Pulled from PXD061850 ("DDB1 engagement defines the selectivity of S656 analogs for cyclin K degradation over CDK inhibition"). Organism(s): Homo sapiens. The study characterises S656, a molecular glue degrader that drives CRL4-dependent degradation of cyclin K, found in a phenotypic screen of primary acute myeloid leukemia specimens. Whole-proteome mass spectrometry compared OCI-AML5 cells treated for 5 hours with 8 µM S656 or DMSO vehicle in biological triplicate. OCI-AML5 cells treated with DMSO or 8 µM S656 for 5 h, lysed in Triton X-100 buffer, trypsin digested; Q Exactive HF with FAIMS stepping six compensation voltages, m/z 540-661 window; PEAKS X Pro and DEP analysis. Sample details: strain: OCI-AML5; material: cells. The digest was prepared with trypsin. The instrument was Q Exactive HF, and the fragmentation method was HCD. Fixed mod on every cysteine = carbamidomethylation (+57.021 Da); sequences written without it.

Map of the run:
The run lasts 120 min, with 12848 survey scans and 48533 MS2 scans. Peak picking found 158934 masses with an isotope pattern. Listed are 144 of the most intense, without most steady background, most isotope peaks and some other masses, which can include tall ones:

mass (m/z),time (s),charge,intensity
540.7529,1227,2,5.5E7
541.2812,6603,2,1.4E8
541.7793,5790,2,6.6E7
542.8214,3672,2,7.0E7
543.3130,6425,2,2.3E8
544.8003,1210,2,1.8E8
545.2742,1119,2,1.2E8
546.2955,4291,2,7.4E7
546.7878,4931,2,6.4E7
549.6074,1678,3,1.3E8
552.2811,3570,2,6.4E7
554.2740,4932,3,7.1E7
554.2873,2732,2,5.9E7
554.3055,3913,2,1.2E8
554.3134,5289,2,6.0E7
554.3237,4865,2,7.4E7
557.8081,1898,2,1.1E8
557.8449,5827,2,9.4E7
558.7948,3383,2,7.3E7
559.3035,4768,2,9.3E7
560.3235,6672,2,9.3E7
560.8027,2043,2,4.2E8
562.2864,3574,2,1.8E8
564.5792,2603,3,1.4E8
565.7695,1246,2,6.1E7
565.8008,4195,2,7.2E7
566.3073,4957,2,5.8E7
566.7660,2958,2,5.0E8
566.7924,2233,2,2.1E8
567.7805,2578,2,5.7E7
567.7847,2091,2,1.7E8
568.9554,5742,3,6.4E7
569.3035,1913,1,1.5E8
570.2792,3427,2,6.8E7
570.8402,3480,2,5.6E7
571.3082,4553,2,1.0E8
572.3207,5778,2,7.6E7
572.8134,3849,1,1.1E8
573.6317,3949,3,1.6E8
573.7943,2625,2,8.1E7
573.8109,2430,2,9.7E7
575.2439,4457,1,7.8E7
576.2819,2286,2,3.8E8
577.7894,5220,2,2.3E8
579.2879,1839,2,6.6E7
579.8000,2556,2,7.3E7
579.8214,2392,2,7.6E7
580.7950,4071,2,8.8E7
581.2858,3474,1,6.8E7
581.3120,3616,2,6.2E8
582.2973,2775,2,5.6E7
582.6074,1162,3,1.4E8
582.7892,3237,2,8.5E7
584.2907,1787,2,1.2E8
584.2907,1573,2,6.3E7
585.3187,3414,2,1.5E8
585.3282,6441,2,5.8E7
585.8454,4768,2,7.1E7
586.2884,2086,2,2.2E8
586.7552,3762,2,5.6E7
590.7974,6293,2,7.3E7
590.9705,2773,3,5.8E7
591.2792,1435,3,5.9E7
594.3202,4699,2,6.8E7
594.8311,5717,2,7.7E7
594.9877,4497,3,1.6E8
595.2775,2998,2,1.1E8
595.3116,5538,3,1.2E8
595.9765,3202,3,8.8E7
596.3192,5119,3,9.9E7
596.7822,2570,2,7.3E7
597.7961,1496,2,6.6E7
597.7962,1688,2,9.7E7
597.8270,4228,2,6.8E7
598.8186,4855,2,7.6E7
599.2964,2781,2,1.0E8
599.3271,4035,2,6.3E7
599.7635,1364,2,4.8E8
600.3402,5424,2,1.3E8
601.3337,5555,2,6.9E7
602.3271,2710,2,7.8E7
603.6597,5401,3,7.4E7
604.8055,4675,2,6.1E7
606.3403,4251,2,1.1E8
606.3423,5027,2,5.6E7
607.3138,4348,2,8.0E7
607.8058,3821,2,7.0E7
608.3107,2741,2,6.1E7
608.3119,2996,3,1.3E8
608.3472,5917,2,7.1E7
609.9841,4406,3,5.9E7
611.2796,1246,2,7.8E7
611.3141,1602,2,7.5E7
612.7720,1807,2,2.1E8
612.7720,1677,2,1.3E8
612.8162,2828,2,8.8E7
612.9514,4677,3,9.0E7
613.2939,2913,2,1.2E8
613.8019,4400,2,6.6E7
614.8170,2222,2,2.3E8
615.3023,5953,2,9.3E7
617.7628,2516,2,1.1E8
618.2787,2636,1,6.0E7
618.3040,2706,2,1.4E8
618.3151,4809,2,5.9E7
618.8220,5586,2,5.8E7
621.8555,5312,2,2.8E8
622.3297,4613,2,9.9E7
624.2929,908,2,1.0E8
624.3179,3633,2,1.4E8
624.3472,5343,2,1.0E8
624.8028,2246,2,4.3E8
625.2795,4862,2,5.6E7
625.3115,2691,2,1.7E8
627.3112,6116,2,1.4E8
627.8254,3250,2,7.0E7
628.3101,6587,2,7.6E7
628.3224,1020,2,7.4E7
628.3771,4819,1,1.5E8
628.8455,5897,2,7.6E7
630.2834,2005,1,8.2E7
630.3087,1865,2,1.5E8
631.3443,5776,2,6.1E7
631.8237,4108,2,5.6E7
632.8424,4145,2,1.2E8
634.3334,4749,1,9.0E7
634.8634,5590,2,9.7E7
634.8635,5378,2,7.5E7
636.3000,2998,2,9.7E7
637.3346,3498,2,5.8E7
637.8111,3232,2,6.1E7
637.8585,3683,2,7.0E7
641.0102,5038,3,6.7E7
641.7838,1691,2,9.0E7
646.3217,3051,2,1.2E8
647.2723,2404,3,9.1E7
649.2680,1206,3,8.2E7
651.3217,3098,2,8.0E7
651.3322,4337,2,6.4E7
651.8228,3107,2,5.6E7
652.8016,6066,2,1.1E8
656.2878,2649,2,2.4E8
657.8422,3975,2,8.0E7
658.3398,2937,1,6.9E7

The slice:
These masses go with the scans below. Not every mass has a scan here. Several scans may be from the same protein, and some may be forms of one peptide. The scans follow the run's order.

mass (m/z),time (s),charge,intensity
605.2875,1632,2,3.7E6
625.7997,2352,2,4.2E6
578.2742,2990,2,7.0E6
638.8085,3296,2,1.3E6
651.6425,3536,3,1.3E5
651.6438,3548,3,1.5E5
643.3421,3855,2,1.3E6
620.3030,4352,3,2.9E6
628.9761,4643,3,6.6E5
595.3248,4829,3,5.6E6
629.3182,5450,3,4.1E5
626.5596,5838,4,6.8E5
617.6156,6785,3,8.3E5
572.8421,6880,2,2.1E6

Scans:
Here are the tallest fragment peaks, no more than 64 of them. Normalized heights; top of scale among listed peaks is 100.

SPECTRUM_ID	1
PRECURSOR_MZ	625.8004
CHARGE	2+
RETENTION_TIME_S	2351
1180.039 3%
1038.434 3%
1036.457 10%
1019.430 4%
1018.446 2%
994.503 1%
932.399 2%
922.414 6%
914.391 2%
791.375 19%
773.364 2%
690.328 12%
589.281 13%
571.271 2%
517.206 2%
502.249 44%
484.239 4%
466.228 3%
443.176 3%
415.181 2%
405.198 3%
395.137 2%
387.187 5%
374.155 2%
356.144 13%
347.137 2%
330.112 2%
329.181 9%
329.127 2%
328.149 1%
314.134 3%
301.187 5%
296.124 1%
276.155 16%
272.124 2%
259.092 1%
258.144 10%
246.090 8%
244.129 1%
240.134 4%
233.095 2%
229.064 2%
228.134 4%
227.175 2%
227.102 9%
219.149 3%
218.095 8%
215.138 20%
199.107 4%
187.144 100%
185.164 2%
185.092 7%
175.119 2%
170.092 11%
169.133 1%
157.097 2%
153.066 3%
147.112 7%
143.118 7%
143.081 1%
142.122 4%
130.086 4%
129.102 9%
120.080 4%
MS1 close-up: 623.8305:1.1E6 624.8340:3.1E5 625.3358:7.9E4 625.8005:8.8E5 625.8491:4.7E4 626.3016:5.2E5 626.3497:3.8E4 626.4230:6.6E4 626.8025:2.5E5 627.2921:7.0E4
Suggested sequence: TLNMTTSPEEK, 99%
Annotation: y1-H2O = 129.102, y1-NH3 = 130.086, y1 = 147.112, internal-SP-CO = 157.097, internal-SP = 185.092, a2 = 187.144, internal-PE-CO = 199.107, b2 = 215.138, internal-NM-CO = 218.095, internal-PE = 227.102, internal-LN = 228.134, internal-MT = 233.095, internal-NM = 246.090, y2-H2O = 258.144, internal-EE = 259.092, y2 = 276.155, internal-SPE-H2O = 296.124, a3 = 301.187, internal-SPE = 314.134, internal-NMT-H2O = 329.127, b3 = 329.181, internal-NMT = 347.137, internal-PEE = 356.144, y3-H2O = 387.187, y3 = 405.198, internal-TSPE = 415.181, internal-SPEE = 443.176, y4-H2O = 484.239, y4 = 502.249, y5-H2O = 571.271, y5 = 589.281, y6 = 690.328, y7-H2O = 773.364, y7 = 791.375, y8 = 922.414, y9-H2O = 1018.446, y9-NH3 = 1019.430, y9 = 1036.457

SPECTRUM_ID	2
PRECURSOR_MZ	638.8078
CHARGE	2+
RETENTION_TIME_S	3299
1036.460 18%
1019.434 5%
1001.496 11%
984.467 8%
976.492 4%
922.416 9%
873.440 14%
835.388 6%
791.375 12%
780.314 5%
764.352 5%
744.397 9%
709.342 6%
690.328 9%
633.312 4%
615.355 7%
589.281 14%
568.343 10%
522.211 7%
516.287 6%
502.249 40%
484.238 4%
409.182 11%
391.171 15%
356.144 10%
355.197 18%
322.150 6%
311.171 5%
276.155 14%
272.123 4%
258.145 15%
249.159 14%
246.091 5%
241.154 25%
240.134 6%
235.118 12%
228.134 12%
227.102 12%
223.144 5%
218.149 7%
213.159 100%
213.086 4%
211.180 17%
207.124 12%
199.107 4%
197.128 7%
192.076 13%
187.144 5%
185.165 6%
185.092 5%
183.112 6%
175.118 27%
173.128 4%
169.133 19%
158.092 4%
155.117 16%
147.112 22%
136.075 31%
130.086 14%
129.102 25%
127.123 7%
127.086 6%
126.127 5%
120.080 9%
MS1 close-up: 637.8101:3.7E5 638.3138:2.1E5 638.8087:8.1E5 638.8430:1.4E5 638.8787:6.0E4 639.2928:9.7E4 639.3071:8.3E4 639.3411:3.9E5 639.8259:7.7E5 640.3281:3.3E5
Against scan 1, this peptide measures about 26.01 Da heavier. Shared peaks include that scan's y1, y2, y4, y5, y6, y7, y8 and y9. Moved by the same mass: scan 1's b2 to 241.154, b3 to 355.197.
Suggested sequence: [Delta:H(2)C(2)]-TLNMTTSPEEK, 85%
Annotation: y1-H2O = 129.102, y1-NH3 = 130.086, y1 = 147.112, internal-SP = 185.092, internal-PE-CO = 199.107, a2 = 213.159, b2-H2O = 223.144, internal-PE = 227.102, internal-LN = 228.134, b2 = 241.154, internal-NM = 246.091, y2-H2O = 258.145, y2 = 276.155, b3 = 355.197, internal-PEE = 356.144, y4-H2O = 484.238, y4 = 502.249, y5 = 589.281, y6 = 690.328, y7 = 791.375, y8 = 922.416, y9-NH3 = 1019.434, y9 = 1036.460

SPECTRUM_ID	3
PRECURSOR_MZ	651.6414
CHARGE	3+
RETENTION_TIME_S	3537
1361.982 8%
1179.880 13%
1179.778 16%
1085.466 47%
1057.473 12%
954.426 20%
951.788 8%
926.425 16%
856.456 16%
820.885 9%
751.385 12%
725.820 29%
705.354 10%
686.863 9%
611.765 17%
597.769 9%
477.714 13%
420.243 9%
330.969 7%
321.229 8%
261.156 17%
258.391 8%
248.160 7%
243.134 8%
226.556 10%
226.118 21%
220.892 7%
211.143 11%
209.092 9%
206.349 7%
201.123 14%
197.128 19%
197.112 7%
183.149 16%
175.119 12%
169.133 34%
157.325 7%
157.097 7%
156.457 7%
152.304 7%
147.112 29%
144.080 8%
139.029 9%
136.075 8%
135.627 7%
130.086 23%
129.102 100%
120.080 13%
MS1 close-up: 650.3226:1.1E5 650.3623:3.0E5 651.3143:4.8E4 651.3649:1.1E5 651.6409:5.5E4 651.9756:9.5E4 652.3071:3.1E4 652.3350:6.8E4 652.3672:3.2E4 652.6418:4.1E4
Suggested sequence: [Delta:H(2)C(2)]-VANDRDQEMHIDLENK, 35%
Annotation: y1-H2O = 129.102, y1-NH3 = 130.086, y1 = 147.112, a2 = 169.133, b2 = 197.128, y2 = 261.156, b8++ = 477.714, b10++ = 611.765, b12++ = 725.820, a8 = 926.425, b8 = 954.426, a9 = 1057.473, b9 = 1085.466

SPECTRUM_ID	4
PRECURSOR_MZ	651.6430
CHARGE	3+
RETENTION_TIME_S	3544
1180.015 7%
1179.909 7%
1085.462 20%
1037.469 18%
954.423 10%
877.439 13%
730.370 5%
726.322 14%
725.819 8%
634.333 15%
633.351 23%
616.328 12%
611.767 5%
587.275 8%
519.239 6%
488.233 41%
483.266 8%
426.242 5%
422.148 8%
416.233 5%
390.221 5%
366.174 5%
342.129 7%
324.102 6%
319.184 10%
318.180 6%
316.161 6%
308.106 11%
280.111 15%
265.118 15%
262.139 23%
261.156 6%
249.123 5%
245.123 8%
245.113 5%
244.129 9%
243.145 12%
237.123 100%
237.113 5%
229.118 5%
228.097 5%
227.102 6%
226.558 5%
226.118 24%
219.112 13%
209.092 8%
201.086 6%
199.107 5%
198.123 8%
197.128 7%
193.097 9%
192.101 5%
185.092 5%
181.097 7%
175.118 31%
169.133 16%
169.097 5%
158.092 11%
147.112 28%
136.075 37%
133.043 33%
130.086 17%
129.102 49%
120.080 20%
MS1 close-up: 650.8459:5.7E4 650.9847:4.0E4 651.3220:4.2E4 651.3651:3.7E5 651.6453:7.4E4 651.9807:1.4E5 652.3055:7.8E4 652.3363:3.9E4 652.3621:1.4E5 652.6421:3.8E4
Suggested sequence: [Delta:H(2)C(2)]-VANDRDQEMHIDLENK, 35%
Annotation: y1-H2O = 129.102, y1-NH3 = 130.086, y1 = 147.112, a2 = 169.133, b2 = 197.128, y2-H2O = 243.145, y2-NH3 = 244.129, y2 = 261.156, b10++ = 611.767, b12++ = 725.819, b8 = 954.423, b9 = 1085.462

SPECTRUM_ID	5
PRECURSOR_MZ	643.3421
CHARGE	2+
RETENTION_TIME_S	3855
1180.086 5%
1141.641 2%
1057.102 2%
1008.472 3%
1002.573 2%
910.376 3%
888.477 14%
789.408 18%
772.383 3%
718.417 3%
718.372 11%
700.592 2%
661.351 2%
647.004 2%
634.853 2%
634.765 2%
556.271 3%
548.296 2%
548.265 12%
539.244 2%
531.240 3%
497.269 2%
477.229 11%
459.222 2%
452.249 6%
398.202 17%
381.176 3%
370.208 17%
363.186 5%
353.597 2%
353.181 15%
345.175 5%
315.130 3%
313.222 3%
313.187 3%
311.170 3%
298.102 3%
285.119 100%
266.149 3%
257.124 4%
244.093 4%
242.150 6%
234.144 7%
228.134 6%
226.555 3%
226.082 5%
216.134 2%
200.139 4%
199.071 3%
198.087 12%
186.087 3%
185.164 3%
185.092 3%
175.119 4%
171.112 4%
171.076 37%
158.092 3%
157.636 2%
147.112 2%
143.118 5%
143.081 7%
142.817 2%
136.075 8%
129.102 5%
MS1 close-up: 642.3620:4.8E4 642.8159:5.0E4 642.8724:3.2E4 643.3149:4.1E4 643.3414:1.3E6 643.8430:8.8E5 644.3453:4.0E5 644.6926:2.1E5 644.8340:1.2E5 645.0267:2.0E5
Suggested sequence: [Delta:H(2)C(2)]-SGNIVAGIANESK, 85%
Annotation: y1-H2O = 129.102, a2 = 143.081, internal-VA-CO = 143.118, y1 = 147.112, internal-AN-CO = 158.092, b2 = 171.076, internal-VA = 171.112, internal-AN = 186.087, internal-NI-CO = 200.139, y2-H2O = 216.134, internal-NE-H2O = 226.082, internal-NI = 228.134, y2 = 234.144, internal-AGI = 242.150, internal-NE = 244.093, a3 = 257.124, b3 = 285.119, internal-AGIA = 313.187, internal-ANE = 315.130, y3-H2O = 345.175, y3 = 363.186, a4 = 370.208, b4-NH3 = 381.176, b4 = 398.202, y4-H2O = 459.222, y4 = 477.229, b5 = 497.269, y5-NH3 = 531.240, y5 = 548.265, y6 = 661.351, y7 = 718.372, y8-NH3 = 772.383, y8 = 789.408, y9 = 888.477

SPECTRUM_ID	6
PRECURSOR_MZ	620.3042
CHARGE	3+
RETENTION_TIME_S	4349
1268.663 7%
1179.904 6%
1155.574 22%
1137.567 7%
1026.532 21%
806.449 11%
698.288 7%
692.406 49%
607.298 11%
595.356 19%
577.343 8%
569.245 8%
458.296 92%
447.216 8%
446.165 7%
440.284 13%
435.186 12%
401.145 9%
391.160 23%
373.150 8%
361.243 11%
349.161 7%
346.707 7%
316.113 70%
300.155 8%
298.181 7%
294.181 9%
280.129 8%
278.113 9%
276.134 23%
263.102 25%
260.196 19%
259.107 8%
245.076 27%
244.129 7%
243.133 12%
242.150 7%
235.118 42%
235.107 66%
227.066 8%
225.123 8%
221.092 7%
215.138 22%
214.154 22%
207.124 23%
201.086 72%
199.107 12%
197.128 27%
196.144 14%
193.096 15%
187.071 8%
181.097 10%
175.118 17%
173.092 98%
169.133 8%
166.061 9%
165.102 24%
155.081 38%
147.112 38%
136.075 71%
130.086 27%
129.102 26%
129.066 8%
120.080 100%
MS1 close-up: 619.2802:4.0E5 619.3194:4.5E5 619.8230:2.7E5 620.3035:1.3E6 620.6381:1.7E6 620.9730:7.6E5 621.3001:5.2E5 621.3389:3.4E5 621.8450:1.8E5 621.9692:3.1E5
Suggested sequence: AEDFQIEGYNPHPTIK, 99%
Annotation: imm(F) = 120.080, y1-H2O = 129.102, y1-NH3 = 130.086, imm(Y) = 136.075, y1 = 147.112, a2 = 173.092, internal-PT-H2O = 181.097, internal-EG = 187.071, internal-GY-CO = 193.096, internal-TI-H2O = 197.128, internal-PT = 199.107, b2 = 201.086, internal-PH-CO = 207.124, internal-QI-CO = 214.154, internal-TI = 215.138, internal-GY = 221.092, internal-IE-H2O = 225.123, internal-ED-H2O = 227.066, internal-DF-CO = 235.107, internal-PH = 235.118, internal-QI = 242.150, internal-IE = 243.133, internal-ED = 245.076, y2 = 260.196, internal-DF = 263.102, internal-FQ = 276.134, internal-YN = 278.113, y5++ = 298.181, internal-IEG = 300.155, b3 = 316.113, y6++ = 346.707, internal-NPH = 349.161, y3 = 361.243, internal-DFQ = 391.160, y4-H2O = 440.284, y4 = 458.296, y5-H2O = 577.343, y5 = 595.356, y6 = 692.406, y7 = 806.449, y9 = 1026.532, y10-H2O = 1137.567, y10 = 1155.574, y11 = 1268.663

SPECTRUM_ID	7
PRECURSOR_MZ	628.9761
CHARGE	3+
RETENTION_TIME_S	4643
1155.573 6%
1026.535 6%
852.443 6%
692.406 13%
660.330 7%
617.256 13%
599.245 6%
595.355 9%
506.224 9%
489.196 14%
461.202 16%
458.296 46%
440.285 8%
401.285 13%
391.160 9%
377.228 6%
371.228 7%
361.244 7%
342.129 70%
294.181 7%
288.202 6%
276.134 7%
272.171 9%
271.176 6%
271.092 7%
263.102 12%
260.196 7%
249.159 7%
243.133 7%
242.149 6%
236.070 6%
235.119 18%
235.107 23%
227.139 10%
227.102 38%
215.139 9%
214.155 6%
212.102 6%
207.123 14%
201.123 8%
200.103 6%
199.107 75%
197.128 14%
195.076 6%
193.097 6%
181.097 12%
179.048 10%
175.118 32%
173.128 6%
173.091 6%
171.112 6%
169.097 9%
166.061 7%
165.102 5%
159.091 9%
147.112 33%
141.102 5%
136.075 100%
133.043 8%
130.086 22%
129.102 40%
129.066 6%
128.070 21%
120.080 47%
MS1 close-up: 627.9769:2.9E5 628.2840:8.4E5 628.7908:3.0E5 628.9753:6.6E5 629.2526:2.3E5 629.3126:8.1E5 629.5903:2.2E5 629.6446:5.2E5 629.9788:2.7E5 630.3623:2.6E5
Compared with scan 6, the neutral mass is about 26.02 Da heavier. Recurring here: that scan's y1, y2, y3, y4, y5, y6, y9 and y10. Shifted by that mass: that scan's b2 to 227.102, b3 to 342.129.
Suggested sequence: [Delta:H(2)C(2)]-AEDFQIEGYNPHPTIK, 90%
Annotation: imm(F) = 120.080, y1-H2O = 129.102, y1-NH3 = 130.086, imm(Y) = 136.075, y1 = 147.112, internal-TI-H2O = 197.128, a2 = 199.107, internal-PH-CO = 207.123, internal-NP = 212.102, internal-QI-CO = 214.155, internal-TI = 215.139, b2 = 227.102, internal-DF-CO = 235.107, internal-PH = 235.119, internal-QI = 242.149, internal-IE = 243.133, y2 = 260.196, internal-DF = 263.102, internal-FQ = 276.134, b3 = 342.129, y3 = 361.244, internal-DFQ = 391.160, y4-H2O = 440.285, y4 = 458.296, a4 = 461.202, b4 = 489.196, y5 = 595.355, b5-H2O = 599.245, b5 = 617.256, y6 = 692.406, y9 = 1026.535, y10 = 1155.573

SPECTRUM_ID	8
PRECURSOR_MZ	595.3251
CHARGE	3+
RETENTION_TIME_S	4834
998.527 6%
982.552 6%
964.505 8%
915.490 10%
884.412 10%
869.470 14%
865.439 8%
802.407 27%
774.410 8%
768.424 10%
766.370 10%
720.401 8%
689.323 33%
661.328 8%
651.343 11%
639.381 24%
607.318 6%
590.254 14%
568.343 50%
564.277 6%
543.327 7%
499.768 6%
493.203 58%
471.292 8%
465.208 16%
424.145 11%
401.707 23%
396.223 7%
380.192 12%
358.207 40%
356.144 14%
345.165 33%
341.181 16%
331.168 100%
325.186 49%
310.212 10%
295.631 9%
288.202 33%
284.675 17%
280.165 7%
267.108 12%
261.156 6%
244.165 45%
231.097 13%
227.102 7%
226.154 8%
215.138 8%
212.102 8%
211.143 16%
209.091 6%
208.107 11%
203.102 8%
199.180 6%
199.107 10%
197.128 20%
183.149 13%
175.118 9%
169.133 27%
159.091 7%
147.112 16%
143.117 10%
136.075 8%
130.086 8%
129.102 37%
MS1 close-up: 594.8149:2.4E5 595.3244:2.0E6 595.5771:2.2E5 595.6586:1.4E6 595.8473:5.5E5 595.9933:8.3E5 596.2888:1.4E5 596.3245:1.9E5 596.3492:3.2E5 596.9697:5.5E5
Suggested sequence: unassigned
Part of the spectrum fits: QPVVDTFDIR [z=2] - y1 = 175.118, y2 = 288.202, b3 = 325.186, y5 = 651.343, y6 = 766.370, y7 = 865.439, y8 = 964.505

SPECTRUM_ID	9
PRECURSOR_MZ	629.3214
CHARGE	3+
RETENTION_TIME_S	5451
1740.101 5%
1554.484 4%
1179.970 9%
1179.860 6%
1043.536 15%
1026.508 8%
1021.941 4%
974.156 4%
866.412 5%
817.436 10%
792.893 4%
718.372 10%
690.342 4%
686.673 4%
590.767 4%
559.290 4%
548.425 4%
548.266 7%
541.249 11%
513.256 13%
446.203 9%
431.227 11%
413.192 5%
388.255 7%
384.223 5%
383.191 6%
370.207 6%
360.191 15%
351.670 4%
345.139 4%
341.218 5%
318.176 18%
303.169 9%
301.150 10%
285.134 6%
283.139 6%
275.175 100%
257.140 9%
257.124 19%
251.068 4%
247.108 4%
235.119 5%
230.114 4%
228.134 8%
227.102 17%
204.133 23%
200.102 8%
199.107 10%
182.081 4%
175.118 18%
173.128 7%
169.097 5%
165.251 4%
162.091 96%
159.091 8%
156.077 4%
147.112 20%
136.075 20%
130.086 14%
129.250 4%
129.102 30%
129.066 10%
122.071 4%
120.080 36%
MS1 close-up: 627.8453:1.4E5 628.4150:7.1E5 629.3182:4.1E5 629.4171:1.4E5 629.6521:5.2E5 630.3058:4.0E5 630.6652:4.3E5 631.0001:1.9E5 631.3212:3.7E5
Suggested sequence: [Delta:H(2)C(2)]-LYGAQFHPEVGLTENGK, 90%
Annotation: imm(F) = 120.080, internal-GA = 129.066, y1-H2O = 129.102, y1-NH3 = 130.086, imm(Y) = 136.075, y1 = 147.112, internal-PE-CO = 199.107, internal-AQ = 200.102, y2 = 204.133, internal-PE = 227.102, internal-HP = 235.119, internal-GAQ = 257.124, internal-FH-CO = 257.140, a2 = 275.175, internal-FH = 285.134, y3-NH3 = 301.150, b2 = 303.169, y3 = 318.176, internal-TEN = 345.139, b3 = 360.191, internal-PEVG = 383.191, internal-QFH = 413.192, b4 = 431.227, y5 = 548.266, b5 = 559.290, y7 = 718.372, y8 = 817.436, y10-NH3 = 1026.508, y10 = 1043.536

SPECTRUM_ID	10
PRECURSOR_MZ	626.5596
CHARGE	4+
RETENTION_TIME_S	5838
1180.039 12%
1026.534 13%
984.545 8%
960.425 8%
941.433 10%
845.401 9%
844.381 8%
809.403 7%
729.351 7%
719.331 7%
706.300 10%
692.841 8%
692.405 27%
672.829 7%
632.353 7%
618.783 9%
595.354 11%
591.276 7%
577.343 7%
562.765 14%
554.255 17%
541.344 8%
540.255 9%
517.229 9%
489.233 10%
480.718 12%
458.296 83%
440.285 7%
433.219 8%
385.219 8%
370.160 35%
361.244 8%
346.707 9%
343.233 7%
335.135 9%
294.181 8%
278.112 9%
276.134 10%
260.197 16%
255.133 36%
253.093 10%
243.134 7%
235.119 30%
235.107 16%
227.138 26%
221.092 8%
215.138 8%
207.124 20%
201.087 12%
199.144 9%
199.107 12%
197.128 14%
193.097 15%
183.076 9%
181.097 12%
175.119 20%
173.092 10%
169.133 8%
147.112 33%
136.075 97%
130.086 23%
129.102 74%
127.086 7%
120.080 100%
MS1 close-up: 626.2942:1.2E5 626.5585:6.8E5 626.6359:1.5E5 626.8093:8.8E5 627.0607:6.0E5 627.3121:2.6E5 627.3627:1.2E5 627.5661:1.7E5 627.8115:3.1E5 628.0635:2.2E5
Against scan 7, this peptide measures about 618.30 Da heavier. Shared peaks include scan 7's y1, y2, y3, y4, y5, y6 and y9. Moved by the same mass: that scan's b2 to 845.401 (b7 here), b3 to 960.425 (b8 here).
Suggested sequence: [Delta:H(2)C(2)]-IDDFKAEDFQIEGYNPHPTIK, 90%
Annotation: imm(F) = 120.080, y1-H2O = 129.102, y1-NH3 = 130.086, imm(Y) = 136.075, y1 = 147.112, internal-AE-CO = 173.092, internal-PT-H2O = 181.097, internal-AE-H2O = 183.076, internal-GY-CO = 193.097, internal-TI-H2O = 197.128, internal-PT = 199.107, internal-AE = 201.087, internal-PH-CO = 207.124, internal-TI = 215.138, internal-GY = 221.092, a2 = 227.138, internal-PH = 235.119, internal-IE = 243.134, b2 = 255.133, y2 = 260.197, internal-FQ = 276.134, internal-YN = 278.112, internal-GYN = 335.135, y3-H2O = 343.233, y6++ = 346.707, y3 = 361.244, b3 = 370.160, internal-PHPT = 433.219, y4-H2O = 440.285, y4 = 458.296, b8++ = 480.718, a4 = 489.233, b4 = 517.229, b9++ = 554.255, y5-H2O = 577.343, y5 = 595.354, y6 = 692.405, b7 = 845.401, b8 = 960.425, y9 = 1026.534

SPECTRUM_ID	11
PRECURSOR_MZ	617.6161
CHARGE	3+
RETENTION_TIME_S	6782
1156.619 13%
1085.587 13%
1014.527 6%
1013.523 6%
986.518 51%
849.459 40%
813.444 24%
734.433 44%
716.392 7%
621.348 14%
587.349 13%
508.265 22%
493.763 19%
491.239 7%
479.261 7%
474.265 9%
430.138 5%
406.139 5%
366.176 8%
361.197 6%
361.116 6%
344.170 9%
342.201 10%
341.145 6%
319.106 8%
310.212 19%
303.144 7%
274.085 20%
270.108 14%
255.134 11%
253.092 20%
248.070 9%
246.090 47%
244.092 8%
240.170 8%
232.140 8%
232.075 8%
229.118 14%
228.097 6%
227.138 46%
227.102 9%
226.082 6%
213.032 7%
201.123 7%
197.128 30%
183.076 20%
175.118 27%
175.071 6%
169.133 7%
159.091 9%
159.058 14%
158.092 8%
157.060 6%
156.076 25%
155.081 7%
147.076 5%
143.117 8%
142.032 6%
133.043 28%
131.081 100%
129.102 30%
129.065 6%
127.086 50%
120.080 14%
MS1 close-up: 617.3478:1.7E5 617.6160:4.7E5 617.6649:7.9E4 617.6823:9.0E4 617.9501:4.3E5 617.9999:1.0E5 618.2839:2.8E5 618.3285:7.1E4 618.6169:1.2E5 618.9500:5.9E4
Suggested sequence: [Delta:H(2)C(2)]-SCSSSCAVHDLIFWR, 90%
Annotation: imm(F) = 120.080, imm(C(cam)) = 133.043, y1-NH3 = 158.092, imm(W) = 159.091, y1 = 175.118, a2 = 246.090, b2 = 274.085, internal-SCA = 319.106, internal-DLI = 342.201, y2-NH3 = 344.170, b3 = 361.116, y2 = 361.197, internal-HDL = 366.176, internal-SSCA = 406.139, b4-H2O = 430.138, internal-HDLI = 479.261, y3-NH3 = 491.239, y7++ = 493.763, y3 = 508.265, y4 = 621.348, y5 = 734.433, y6 = 849.459, y7 = 986.518, y8 = 1085.587, y9 = 1156.619

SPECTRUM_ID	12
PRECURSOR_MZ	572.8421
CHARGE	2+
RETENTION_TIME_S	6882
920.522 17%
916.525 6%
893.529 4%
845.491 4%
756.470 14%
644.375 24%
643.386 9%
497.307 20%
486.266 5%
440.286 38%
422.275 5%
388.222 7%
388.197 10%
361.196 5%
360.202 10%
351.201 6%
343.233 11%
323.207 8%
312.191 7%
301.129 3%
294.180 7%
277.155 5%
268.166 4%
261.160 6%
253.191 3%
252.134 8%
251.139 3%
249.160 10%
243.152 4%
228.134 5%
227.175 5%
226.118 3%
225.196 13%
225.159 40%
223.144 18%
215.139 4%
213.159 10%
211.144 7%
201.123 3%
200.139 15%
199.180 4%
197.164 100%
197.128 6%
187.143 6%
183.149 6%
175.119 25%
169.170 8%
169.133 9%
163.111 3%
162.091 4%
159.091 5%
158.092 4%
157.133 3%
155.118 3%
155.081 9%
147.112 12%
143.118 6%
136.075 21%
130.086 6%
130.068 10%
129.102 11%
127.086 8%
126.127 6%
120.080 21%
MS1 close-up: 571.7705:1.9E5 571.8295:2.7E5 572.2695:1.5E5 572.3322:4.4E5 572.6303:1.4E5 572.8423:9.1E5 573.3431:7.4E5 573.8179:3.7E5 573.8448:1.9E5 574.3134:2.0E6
Suggested sequence: [Delta:H(2)C(2)]-VVYIFGPPVK, 85%
Annotation: imm(F) = 120.080, internal-GP-CO = 127.086, y1-H2O = 129.102, y1-NH3 = 130.086, imm(Y) = 136.075, y1 = 147.112, internal-GP = 155.081, internal-PV-CO = 169.133, internal-PV = 197.128, a2 = 197.164, b2 = 225.159, y5++ = 249.160, internal-GPP = 252.134, internal-IF = 261.160, internal-YI = 277.155, internal-PPV = 294.180, y3 = 343.233, internal-GPPV = 351.201, b3 = 388.222, y4-H2O = 422.275, y4 = 440.286, y5 = 497.307, y6 = 644.375, y8 = 920.522

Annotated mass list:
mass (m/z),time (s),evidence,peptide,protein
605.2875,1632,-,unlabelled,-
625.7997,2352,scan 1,TLNMTTSPEEK,GMPS
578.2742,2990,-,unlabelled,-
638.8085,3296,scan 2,[Delta:H(2)C(2)]-TLNMTTSPEEK,GMPS
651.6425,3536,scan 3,[Delta:H(2)C(2)]-VANDRDQEMHIDLENK (only a guess),"CWC22, if the peptide is right"
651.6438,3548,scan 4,[Delta:H(2)C(2)]-VANDRDQEMHIDLENK (only a guess),"CWC22, if the peptide is right"
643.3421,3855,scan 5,[Delta:H(2)C(2)]-SGNIVAGIANESK,GMPS
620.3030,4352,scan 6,AEDFQIEGYNPHPTIK,TYMS
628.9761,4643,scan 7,[Delta:H(2)C(2)]-AEDFQIEGYNPHPTIK,TYMS
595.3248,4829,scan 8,unlabelled,-
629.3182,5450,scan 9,[Delta:H(2)C(2)]-LYGAQFHPEVGLTENGK,GMPS
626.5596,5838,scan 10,[Delta:H(2)C(2)]-IDDFKAEDFQIEGYNPHPTIK,TYMS
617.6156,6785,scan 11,[Delta:H(2)C(2)]-SCSSSCAVHDLIFWR,RTN3 (or a close relative)
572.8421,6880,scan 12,[Delta:H(2)C(2)]-VVYIFGPPVK,GMPS

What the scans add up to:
- Scans 1, 2, 5, 9 and 12: 4 peptides of GMP synthase [glutamine-hydrolyzing] (GMPS, P49915). These scans cover residues 170-182, 184-200, 326-336 and 560-569 of its 693 residues.
- Scans 6, 7 and 10: 2 peptides of Thymidylate synthase (TYMS, P04818). These scans cover residues 288-308 of its 313 residues.